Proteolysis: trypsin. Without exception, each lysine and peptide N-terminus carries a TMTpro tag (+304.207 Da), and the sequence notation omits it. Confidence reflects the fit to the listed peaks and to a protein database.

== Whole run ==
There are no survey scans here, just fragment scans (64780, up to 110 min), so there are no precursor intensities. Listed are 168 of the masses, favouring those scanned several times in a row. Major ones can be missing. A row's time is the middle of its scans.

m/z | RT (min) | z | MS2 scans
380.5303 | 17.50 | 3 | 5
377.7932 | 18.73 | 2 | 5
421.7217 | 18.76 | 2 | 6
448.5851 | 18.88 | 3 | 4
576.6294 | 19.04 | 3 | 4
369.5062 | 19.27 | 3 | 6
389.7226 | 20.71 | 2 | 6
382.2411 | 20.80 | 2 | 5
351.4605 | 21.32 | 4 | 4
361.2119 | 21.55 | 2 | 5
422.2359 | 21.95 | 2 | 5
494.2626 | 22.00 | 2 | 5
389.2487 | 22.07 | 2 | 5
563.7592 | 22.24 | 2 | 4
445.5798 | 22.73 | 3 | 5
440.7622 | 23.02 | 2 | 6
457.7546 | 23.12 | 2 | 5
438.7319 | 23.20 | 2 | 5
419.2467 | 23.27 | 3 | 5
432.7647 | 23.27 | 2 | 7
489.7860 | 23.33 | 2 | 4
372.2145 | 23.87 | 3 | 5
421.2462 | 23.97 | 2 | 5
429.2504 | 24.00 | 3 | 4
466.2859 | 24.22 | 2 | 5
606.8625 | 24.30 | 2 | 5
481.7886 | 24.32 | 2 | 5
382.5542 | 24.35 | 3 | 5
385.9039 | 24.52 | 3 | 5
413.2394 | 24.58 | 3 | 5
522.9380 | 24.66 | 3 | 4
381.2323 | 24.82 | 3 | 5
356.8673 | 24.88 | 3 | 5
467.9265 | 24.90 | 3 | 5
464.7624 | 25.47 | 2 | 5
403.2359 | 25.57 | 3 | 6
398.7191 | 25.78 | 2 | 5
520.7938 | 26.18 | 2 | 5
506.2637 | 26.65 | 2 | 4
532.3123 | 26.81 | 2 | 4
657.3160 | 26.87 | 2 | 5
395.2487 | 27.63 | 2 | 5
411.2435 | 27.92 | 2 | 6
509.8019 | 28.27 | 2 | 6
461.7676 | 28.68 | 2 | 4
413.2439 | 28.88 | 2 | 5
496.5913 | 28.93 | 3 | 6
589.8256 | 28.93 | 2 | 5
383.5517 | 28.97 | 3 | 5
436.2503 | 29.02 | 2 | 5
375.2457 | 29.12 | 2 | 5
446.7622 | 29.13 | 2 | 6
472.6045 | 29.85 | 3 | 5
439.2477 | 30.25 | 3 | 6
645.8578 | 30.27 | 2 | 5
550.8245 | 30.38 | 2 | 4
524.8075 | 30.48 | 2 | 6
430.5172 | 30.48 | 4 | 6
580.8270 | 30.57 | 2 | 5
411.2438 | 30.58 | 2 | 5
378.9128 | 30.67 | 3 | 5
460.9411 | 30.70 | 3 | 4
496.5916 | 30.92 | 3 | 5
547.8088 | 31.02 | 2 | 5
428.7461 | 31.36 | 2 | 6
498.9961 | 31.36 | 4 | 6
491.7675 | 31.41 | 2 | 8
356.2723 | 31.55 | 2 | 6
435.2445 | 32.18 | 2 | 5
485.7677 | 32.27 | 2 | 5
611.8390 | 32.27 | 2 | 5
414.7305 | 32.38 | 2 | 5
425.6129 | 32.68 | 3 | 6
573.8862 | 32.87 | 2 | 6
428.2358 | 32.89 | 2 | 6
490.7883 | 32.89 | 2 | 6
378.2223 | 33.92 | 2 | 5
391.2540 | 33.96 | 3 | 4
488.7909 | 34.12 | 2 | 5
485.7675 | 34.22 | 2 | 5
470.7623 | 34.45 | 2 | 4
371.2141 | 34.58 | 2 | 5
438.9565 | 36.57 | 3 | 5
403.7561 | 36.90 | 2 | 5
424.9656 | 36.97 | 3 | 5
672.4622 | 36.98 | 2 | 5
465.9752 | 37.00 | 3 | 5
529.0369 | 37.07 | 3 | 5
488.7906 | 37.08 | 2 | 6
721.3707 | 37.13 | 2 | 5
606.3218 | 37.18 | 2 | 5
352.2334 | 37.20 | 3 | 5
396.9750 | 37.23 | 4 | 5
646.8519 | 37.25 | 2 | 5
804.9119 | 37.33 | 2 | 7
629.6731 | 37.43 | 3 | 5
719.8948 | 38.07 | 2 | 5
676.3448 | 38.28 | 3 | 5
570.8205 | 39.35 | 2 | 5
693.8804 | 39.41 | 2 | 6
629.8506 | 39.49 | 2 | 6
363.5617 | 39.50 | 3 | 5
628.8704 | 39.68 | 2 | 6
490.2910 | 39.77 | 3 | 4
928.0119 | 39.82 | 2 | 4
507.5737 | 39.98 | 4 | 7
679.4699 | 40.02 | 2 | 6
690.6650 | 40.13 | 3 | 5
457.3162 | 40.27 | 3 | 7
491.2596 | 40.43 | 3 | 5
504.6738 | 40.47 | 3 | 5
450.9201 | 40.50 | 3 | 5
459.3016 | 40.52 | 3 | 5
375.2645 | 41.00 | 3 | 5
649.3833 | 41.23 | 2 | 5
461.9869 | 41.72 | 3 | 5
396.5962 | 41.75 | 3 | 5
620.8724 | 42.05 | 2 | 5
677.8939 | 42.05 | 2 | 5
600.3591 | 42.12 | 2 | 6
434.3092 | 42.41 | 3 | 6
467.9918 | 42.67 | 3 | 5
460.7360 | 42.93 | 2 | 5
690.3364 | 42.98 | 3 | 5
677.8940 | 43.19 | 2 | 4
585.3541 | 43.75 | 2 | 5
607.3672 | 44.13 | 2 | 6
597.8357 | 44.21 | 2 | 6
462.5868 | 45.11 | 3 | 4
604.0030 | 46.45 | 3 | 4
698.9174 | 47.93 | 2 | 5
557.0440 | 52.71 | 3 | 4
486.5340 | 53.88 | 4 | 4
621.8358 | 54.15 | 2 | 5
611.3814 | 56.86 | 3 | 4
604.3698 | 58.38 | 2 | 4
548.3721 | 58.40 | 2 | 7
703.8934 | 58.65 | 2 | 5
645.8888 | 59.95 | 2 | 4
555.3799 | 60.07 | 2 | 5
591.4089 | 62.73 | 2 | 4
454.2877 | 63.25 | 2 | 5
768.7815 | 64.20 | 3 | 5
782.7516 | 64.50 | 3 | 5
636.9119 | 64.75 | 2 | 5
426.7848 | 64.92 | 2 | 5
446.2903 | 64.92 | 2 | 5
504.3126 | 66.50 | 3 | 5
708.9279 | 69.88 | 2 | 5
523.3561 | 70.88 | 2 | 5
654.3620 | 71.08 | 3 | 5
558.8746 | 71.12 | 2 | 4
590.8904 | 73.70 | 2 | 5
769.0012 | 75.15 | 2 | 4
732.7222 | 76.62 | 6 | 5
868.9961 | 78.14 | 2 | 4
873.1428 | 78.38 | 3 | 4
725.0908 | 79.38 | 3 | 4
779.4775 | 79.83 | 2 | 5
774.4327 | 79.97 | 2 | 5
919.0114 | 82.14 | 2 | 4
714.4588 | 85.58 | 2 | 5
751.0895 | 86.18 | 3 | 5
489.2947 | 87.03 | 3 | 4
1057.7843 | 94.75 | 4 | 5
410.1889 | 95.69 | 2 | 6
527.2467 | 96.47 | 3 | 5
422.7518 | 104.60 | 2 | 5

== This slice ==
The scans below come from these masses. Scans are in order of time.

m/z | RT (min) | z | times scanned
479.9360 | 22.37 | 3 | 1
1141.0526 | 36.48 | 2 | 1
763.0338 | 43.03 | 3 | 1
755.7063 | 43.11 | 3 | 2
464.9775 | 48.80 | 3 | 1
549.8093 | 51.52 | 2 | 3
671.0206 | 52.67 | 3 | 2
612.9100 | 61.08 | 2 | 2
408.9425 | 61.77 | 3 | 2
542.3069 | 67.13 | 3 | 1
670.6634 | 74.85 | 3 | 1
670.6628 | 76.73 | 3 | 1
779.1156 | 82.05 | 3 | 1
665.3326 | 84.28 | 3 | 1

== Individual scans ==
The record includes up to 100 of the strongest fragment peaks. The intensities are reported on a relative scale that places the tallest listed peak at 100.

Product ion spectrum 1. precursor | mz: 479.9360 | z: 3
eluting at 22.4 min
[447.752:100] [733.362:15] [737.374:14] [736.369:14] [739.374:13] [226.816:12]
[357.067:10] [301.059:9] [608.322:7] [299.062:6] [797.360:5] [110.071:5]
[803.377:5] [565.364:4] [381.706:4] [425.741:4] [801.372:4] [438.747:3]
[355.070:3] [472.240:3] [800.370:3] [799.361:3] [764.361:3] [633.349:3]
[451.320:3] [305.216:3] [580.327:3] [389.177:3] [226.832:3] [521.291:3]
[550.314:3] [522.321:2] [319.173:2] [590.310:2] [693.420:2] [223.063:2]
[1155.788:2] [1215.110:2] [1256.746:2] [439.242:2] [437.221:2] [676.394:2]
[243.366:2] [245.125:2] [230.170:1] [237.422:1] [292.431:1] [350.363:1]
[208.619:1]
Matched peaks: 451.320 [y(1)], 565.364 [y(2)], 693.420 [y(3)], 521.291 [b(2)], 608.322 [b(3)], 437.221 [b(5)(2+)], 676.394 [y(3)-17], 590.310 [b(3)-18], 580.327 [a(3)], 110.071 [imm(H)], 305.216 [whole tag]
First choice: ESSHQNK - fairly high

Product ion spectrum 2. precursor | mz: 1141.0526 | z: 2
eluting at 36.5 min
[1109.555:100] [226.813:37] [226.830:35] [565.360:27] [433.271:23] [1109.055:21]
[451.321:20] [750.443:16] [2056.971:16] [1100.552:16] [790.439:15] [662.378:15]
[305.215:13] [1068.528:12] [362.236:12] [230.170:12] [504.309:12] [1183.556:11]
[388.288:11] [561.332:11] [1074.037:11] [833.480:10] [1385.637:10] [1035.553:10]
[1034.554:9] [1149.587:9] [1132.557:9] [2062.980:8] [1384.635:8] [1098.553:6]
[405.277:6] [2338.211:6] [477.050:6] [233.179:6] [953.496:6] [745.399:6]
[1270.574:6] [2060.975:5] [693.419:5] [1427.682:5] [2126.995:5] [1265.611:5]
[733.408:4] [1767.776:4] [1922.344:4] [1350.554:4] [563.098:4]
Matched peaks: 451.321 [y(1)], 565.360 [y(2)], 693.419 [y(3)], 750.443 [y(4)], 1098.553 [y(7)], 362.236 [b(1)], 433.271 [b(2)], 504.309 [b(3)], 561.332 [b(4)], 662.378 [b(5)], 790.439 [b(6)], 953.496 [b(7)], 1068.528 [b(8)], 1183.556 [b(9)], 1270.574 [b(10)], 1384.635 [b(11)], 733.408 [y(4)-17], 833.480 [y(5)-64], 1034.554 [y(7)-64], 1149.587 [y(8)-64], 1427.682 [y(10)-64], 405.277 [a(2)], 1109.055 [prec-64(2+)], 305.215 [whole tag], 1035.553 [y(7)-64 isotope], 1385.637 [b(11) isotope]
First choice: GAAGTQYDDSNM(ox)GQNK - high

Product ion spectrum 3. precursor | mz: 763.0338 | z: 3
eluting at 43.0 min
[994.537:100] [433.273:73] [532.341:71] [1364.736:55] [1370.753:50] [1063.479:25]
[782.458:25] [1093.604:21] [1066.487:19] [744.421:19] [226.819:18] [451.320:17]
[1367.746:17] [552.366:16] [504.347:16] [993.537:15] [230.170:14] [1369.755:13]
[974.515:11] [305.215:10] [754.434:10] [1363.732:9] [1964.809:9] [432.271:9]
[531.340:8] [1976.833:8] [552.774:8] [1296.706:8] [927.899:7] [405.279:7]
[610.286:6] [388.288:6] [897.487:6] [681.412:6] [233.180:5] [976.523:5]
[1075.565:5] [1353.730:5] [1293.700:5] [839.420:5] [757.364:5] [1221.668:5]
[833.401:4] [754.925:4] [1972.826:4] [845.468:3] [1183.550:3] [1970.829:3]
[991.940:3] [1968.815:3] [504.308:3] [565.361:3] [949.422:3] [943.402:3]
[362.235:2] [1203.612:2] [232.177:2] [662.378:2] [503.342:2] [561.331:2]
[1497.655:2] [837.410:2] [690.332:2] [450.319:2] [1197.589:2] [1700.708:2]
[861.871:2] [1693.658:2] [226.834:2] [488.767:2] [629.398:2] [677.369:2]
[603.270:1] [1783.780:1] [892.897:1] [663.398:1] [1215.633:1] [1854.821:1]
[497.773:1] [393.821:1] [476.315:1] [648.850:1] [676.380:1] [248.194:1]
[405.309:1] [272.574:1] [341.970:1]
Matched peaks: nothing assigned
First choice: unassigned

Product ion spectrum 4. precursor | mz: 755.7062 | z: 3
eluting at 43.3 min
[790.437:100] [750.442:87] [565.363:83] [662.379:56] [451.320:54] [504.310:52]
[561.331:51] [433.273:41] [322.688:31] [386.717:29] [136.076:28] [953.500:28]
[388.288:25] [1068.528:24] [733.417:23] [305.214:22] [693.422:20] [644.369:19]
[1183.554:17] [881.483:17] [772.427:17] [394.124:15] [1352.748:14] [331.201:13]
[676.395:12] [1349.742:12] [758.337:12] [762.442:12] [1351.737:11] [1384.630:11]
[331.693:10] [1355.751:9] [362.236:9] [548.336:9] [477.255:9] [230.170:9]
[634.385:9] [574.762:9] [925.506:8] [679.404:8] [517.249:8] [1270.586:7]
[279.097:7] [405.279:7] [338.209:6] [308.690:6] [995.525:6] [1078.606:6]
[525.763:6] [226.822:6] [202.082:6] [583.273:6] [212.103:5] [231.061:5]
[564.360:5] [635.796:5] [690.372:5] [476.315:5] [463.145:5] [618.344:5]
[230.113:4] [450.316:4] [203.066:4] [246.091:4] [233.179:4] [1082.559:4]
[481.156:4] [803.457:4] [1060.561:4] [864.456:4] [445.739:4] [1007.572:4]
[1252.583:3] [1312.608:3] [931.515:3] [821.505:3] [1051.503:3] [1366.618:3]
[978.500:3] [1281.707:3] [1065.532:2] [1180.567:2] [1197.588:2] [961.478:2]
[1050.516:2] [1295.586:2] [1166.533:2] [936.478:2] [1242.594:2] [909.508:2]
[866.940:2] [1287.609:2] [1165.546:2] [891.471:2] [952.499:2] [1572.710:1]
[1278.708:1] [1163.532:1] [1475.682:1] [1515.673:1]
Against scan 2, the neutral mass is about 15.99 Da lighter. Recurring here: scan 2's b(8), b(9), b(10), b(11), y(1), y(2), y(3) and y(4). Shifted by that mass: that scan's y(7) to 1082.559.
Matched peaks: 451.320 [y(1)], 565.363 [y(2)], 693.422 [y(3)], 750.442 [y(4)], 881.483 [y(5)], 995.525 [y(6)], 1082.559 [y(7)], 1197.588 [y(8)], 1312.608 [y(9)], 1475.682 [y(10)], 362.236 [b(1)], 433.273 [b(2)], 504.310 [b(3)], 561.331 [b(4)], 662.379 [b(5)], 790.437 [b(6)], 953.500 [b(7)], 1068.528 [b(8)], 1183.554 [b(9)], 1270.586 [b(10)], 1384.630 [b(11)], 1515.673 [b(12)], 548.336 [y(2)-17], 676.395 [y(3)-17], 733.417 [y(4)-17], 864.456 [y(5)-17], 978.500 [y(6)-17], 1065.532 [y(7)-17], 1180.567 [y(8)-17], 1295.586 [y(9)-17], 644.369 [b(5)-18], 772.427 [b(6)-18], 936.478 [b(7)-17], 1050.516 [b(8)-18], 1051.503 [b(8)-17], 1165.546 [b(9)-18], 1166.533 [b(9)-17], 1252.583 [b(10)-18], 1366.618 [b(11)-18], 405.279 [a(2)], 476.315 [a(3)], 634.385 [a(5)], 762.442 [a(6)], 925.506 [a(7)], 1242.594 [a(10)], 202.082 [int(SN)], 203.066 [int(DS)], 212.103 [int(TQ-18)], 230.113 [int(TQ)], 231.061 [int(DD)], 246.091 [int(NM)], 279.097 [int(YD)], 394.124 [int(YDD)], 481.156 [int(YDDS)], 136.076 [imm(Y)], 305.214 [whole tag]
First choice: GAAGTQYDDSNMGQNK - high
Looks chimeric with: QAGELQEK, 2+, precursor 755.94. Ions: 690.372 [b(4)], 803.457 [b(5)], 821.505 [y(4)], 931.515 [b(6)], 1007.572 [y(6)], 1060.561 [b(7)], 1078.606 [y(7)]

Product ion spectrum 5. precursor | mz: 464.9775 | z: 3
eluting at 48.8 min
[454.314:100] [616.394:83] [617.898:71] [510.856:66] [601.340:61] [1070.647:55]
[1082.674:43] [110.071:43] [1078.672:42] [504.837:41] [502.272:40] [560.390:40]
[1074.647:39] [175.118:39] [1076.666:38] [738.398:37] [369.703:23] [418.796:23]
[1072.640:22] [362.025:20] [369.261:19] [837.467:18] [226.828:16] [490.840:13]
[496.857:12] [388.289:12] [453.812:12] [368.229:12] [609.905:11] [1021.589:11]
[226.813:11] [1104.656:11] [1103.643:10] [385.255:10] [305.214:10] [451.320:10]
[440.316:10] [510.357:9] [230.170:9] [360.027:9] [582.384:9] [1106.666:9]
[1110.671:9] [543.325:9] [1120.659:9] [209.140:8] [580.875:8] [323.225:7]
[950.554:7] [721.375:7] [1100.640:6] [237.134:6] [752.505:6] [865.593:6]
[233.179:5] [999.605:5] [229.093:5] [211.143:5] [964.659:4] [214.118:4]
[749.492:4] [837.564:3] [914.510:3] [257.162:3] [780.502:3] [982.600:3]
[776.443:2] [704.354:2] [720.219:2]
Matched peaks: 175.118 [y(1)], 385.255 [y(3)], 543.325 [y(5)], 369.261 [b(1)(2+)], 454.314 [b(3)(2+)], 504.837 [b(4)(2+)], 609.905 [b(6)(2+)], 368.229 [y(3)-17], 305.214 [whole tag]
First choice: KIGTPLR - low
Looks chimeric with: KVAIVHVNNVR, 4+, precursor 465.05. Ions: 502.272 [y(4)], 601.340 [y(5)], 738.398 [y(6)], 837.467 [y(7)], 950.554 [y(8)], 1021.589 [y(9)], 1120.659 [y(10)]

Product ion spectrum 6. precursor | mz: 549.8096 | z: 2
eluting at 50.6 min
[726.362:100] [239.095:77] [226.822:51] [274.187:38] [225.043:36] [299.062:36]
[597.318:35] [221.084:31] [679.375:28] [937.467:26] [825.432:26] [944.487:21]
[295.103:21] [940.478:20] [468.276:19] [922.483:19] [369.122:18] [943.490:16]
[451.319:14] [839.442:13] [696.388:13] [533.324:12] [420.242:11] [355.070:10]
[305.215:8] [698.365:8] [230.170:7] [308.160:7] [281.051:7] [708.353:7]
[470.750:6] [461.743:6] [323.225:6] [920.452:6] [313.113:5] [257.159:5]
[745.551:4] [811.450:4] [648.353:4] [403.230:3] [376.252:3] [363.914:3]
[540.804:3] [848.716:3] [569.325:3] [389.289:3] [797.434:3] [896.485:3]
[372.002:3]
Matched peaks: nothing assigned
First choice: no reliable match

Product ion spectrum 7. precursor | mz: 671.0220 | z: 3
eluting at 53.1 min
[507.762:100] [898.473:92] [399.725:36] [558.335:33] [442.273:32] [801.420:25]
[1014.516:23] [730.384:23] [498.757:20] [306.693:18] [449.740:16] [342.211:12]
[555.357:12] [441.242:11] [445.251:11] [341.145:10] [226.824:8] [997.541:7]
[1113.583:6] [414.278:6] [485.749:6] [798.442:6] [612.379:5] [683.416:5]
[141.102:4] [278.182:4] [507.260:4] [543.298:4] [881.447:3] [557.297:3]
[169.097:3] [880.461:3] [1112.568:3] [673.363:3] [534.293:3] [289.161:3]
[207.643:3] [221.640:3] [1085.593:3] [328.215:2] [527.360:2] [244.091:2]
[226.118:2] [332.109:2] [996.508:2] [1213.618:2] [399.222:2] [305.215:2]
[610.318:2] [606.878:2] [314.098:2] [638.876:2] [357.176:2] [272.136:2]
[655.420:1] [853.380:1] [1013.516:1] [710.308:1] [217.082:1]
Matched peaks: 289.161 [y(3)], 445.251 [y(5)], 558.335 [y(6)], 673.363 [y(7)], 730.384 [y(8)], 801.420 [y(9)], 898.473 [y(10)], 449.740 [y(10)(2+)], 997.541 [y(11)], 1112.568 [y(12)], 1213.618 [y(13)], 442.273 [b(1)], 221.640 [b(1)(2+)], 555.357 [b(2)], 278.182 [b(2)(2+)], 612.379 [b(3)], 306.693 [b(3)(2+)], 683.416 [b(4)], 342.211 [b(4)(2+)], 798.442 [b(5)], 399.725 [b(5)(2+)], 1014.516 [b(7)], 507.762 [b(7)(2+)], 1113.583 [b(8)], 557.297 [b(8)(2+)], 272.136 [y(3)-17], 880.461 [y(10)-18], 881.447 [y(10)-17], 441.242 [b(6)-18(2+)], 996.508 [b(7)-18], 498.757 [b(7)-18(2+)], 414.278 [a(1)], 527.360 [a(2)], 655.420 [a(4)], 1085.593 [a(8)], 141.102 [int(PA-28)], 169.097 [int(PA)], 217.082 [int(DT)], 226.118 [int(PAG)], 244.091 [int(GAD)], 314.098 [int(DTD-18)], 332.109 [int(DTD)], 341.145 [int(PAGD)], 357.176 [int(LGAD)], 305.215 [whole tag]
First choice: HLGADTDVPAGDIGVGGR - high

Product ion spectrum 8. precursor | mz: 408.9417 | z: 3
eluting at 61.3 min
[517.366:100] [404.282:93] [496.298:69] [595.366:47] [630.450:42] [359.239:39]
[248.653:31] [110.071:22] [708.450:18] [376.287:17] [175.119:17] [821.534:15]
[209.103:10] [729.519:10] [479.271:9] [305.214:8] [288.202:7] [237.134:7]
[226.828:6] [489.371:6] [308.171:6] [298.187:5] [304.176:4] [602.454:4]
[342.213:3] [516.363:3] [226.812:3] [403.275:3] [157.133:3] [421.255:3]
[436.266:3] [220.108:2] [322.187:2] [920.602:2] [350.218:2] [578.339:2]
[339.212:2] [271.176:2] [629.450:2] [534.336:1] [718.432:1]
Matched peaks: 175.119 [y(1)], 288.202 [y(2)], 359.239 [y(3)], 496.298 [y(4)], 248.653 [y(4)(2+)], 595.366 [y(5)], 298.187 [y(5)(2+)], 708.450 [y(6)], 821.534 [y(7)], 404.282 [b(1)], 517.366 [b(2)], 630.450 [b(3)], 729.519 [b(4)], 271.176 [y(2)-17], 342.213 [y(3)-17], 479.271 [y(4)-17], 578.339 [y(5)-17], 376.287 [a(1)], 489.371 [a(2)], 602.454 [a(3)], 209.103 [int(HA)], 237.134 [int(VH)], 308.171 [int(VHA)], 322.187 [int(HAL)], 350.218 [int(IVH)], 421.255 [int(IVHA)], 110.071 [imm(H)], 305.214 [whole tag]
First choice: VIIVHALR - high

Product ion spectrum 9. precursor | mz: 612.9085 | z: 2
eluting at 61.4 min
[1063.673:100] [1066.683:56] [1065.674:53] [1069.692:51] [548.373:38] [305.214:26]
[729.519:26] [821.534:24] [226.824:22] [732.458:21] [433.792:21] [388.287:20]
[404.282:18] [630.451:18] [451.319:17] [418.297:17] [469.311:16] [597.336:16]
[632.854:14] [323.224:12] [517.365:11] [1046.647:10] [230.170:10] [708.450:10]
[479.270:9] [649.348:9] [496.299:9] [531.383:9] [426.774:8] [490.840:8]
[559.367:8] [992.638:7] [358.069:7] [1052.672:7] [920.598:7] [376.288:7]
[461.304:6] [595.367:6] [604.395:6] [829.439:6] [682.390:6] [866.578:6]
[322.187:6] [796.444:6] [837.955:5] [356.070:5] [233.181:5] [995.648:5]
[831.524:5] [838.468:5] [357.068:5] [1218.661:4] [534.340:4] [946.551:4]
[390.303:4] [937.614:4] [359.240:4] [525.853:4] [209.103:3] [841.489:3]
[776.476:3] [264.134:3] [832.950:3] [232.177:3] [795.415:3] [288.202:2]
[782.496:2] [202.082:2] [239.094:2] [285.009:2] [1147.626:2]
Same neutral mass as scan 8, in a different charge state and at about the same time. The peaks in common include scan 8's b(3), b(4), y(2), y(3), y(4), y(5), y(6) and y(7).
Matched peaks: 288.202 [y(2)], 359.240 [y(3)], 496.299 [y(4)], 595.367 [y(5)], 708.450 [y(6)], 821.534 [y(7)], 404.282 [b(1)], 517.365 [b(2)], 630.451 [b(3)], 729.519 [b(4)], 866.578 [b(5)], 433.792 [b(5)(2+)], 937.614 [b(6)], 469.311 [b(6)(2+)], 525.853 [b(7)(2+)], 479.270 [y(4)-17], 376.288 [a(1)], 604.395 [prec-17(2+)], 322.187 [int(HAL)], 305.214 [whole tag]
First choice: VIIVHALR - high
Looks chimeric with: ILSGGVDSNALHKPK, 4+, precursor 612.87. Ions: 451.319 [y(1)], 531.383 [b(2)], 548.373 [y(2)], 732.458 [b(5)], 831.524 [b(6)], 946.551 [b(7)], 1147.626 [b(9)], 1218.661 [b(10)]

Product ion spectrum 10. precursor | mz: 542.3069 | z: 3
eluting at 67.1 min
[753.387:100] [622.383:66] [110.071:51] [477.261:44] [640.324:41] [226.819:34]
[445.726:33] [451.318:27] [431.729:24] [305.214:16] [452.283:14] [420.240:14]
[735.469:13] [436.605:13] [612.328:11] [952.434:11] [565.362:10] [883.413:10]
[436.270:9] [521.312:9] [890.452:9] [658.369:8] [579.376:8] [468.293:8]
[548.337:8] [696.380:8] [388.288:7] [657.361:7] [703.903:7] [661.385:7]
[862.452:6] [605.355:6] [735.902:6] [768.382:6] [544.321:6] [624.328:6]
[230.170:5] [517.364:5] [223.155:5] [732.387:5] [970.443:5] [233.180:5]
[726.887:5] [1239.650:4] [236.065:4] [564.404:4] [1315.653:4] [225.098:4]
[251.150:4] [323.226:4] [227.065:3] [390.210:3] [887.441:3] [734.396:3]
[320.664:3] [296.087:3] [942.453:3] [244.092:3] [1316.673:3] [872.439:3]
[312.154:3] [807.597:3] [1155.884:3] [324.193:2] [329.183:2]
Matched peaks: 451.318 [y(1)], 565.362 [y(2)], 622.383 [y(3)], 735.469 [y(4)], 452.283 [b(1)], 753.387 [b(3)], 890.452 [b(4)], 445.726 [b(4)(2+)], 548.337 [y(2)-17], 605.355 [y(3)-17], 872.439 [b(4)-18], 862.452 [a(4)], 223.155 [int(HI-28)], 251.150 [int(HI)], 110.071 [imm(H)], 305.214 [whole tag]
First choice: FWDHIGNK - high

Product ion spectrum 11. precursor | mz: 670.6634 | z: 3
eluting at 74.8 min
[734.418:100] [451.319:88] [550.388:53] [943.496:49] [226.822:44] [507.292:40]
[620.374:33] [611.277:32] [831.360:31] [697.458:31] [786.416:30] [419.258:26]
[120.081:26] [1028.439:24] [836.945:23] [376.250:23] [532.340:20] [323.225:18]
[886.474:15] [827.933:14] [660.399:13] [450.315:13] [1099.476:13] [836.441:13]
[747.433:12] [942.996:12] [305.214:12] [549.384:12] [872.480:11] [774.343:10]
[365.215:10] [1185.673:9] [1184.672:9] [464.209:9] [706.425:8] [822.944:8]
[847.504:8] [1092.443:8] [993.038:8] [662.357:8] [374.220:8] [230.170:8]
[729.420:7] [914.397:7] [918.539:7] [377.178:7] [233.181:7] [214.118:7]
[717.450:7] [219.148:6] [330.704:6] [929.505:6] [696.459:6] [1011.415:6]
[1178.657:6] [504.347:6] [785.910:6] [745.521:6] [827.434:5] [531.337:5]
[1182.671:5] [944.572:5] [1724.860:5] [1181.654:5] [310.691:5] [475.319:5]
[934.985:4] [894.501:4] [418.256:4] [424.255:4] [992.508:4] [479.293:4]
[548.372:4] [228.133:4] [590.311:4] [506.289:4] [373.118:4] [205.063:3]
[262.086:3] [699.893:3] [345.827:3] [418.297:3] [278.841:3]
Matched peaks: 377.178 [y(3)], 464.209 [y(4)], 611.277 [y(5)], 774.343 [y(6)], 831.360 [y(7)], 1092.443 [y(9)], 376.250 [b(1)], 507.292 [b(2)], 620.374 [b(3)], 734.418 [b(4)], 847.504 [b(5)], 918.539 [b(6)], 914.397 [y(8)-64], 1028.439 [y(9)-64], 1099.476 [y(10)-64], 479.293 [a(2)], 706.425 [a(4)], 120.081 [imm(F)], 305.214 [whole tag]
First choice: AMLNIANM(ox)GYFSSDR - high

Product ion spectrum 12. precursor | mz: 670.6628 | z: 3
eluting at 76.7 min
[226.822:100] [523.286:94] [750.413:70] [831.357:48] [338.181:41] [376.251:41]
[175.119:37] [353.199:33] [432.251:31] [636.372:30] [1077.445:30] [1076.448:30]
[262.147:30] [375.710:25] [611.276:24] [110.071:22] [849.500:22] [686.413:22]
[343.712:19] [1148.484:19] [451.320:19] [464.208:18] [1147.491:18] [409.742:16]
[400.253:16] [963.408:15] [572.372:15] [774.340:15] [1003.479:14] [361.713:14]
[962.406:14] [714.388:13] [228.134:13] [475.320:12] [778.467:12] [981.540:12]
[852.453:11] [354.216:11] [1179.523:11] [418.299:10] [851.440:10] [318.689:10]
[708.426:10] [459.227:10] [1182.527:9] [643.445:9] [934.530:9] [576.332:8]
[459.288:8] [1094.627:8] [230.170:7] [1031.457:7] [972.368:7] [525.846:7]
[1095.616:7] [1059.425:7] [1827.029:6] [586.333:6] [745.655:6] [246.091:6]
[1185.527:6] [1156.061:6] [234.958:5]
Same precursor as scan 11, but 2 min later. A modification may sit on another residue here, which would move the fragments between the two sites. Recurring here: scan 11's b(1), y(4), y(5), y(6) and y(7).
Matched peaks: 175.119 [y(1)], 464.208 [y(4)], 611.276 [y(5)], 774.340 [y(6)], 831.357 [y(7)], 962.406 [y(8)], 1076.448 [y(9)], 1147.491 [y(10)], 376.251 [b(1)], 523.286 [b(2)], 636.372 [b(3)], 750.413 [b(4)], 934.530 [b(6)], 1059.425 [y(9)-17], 459.288 [b(2)-64], 572.372 [b(3)-64], 686.413 [b(4)-64], 963.408 [y(8) isotope], 1077.445 [y(9) isotope]
First choice: AM(ox)LNIANMGYFSSDR - high

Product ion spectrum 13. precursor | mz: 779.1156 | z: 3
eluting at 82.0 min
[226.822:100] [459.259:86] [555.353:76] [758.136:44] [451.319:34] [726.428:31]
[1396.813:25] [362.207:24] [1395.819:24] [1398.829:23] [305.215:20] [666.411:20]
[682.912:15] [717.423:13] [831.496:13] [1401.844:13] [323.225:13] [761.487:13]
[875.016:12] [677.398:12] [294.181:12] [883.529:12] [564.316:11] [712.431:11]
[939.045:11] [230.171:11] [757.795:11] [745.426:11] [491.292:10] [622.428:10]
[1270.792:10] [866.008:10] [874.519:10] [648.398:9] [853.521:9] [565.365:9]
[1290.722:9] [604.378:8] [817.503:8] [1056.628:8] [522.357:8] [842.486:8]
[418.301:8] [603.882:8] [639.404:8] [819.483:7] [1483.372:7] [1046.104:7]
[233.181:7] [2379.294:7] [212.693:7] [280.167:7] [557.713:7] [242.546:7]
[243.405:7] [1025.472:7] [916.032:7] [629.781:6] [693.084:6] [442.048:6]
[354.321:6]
Matched peaks: 362.207 [y(3)], 459.259 [y(4)], 564.316 [b(3)], 677.398 [b(4)], 555.353 [b(5)(2+)], 603.882 [b(6)(2+)], 639.404 [b(7)(2+)], 682.912 [b(8)(2+)], 726.428 [b(9)(2+)], 831.496 [b(11)(2+)], 875.016 [b(12)(2+)], 939.045 [b(13)(2+)], 717.423 [b(9)-18(2+)], 866.008 [b(12)-18(2+)], 294.181 [int(PPV)], 305.215 [whole tag], 604.378 [b(6)(2+) isotope]
First choice: GMALKPASSPISQPPVF - high

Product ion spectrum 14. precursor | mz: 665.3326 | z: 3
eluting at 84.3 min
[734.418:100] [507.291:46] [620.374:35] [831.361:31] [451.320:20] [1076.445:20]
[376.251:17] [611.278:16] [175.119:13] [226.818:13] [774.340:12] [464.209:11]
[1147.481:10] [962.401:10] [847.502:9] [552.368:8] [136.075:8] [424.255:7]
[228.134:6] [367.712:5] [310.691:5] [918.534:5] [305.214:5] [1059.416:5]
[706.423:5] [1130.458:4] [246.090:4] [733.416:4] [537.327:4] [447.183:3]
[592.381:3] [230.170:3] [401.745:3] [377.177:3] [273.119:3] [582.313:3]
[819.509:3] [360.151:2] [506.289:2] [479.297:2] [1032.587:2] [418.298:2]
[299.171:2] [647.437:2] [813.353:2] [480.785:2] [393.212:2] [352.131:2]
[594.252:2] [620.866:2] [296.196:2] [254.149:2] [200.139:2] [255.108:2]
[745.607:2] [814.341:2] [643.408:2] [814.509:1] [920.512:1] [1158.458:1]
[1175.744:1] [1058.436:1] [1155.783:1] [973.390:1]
Compared with scan 12, the neutral mass is about 15.99 Da lighter. The peaks in common include that scan's y(1), y(4), y(5), y(6), y(7), y(8), y(9) and y(10). Moved by the same mass: that scan's b(2) to 507.291, b(3) to 620.374, b(4) to 734.418, b(6) to 918.534.
Matched peaks: 175.119 [y(1)], 377.177 [y(3)], 464.209 [y(4)], 611.278 [y(5)], 774.340 [y(6)], 831.361 [y(7)], 962.401 [y(8)], 1076.445 [y(9)], 1147.481 [y(10)], 376.251 [b(1)], 507.291 [b(2)], 620.374 [b(3)], 734.418 [b(4)], 847.502 [b(5)], 918.534 [b(6)], 1032.587 [b(7)], 273.119 [y(2)-17], 360.151 [y(3)-17], 447.183 [y(4)-17], 594.252 [y(5)-17], 813.353 [y(7)-18], 814.341 [y(7)-17], 1058.436 [y(9)-18], 1059.416 [y(9)-17], 1130.458 [y(10)-17], 479.297 [a(2)], 592.381 [a(3)], 706.423 [a(4)], 819.509 [a(5)], 200.139 [int(LN-28)], 228.134 [int(LN)], 246.090 [int(NM)], 299.171 [int(NIA)], 352.131 [int(MGY)], 136.075 [imm(Y)], 305.214 [whole tag]
First choice: AMLNIANMGYFSSDR - high

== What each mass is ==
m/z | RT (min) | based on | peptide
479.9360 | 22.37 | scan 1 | ESSHQNK
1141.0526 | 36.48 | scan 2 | GAAGTQYDDSNM(ox)GQNK
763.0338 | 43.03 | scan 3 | unassigned
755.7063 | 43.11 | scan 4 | GAAGTQYDDSNMGQNK
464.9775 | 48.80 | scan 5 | KIGTPLR (uncertain)
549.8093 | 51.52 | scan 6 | unassigned
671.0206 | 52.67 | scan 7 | HLGADTDVPAGDIGVGGR
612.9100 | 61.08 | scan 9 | VIIVHALR
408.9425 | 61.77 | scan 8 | VIIVHALR
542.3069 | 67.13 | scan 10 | FWDHIGNK
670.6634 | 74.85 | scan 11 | AMLNIANM(ox)GYFSSDR
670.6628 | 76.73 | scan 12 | AM(ox)LNIANMGYFSSDR
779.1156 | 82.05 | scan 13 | GMALKPASSPISQPPVF
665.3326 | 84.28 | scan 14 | AMLNIANMGYFSSDR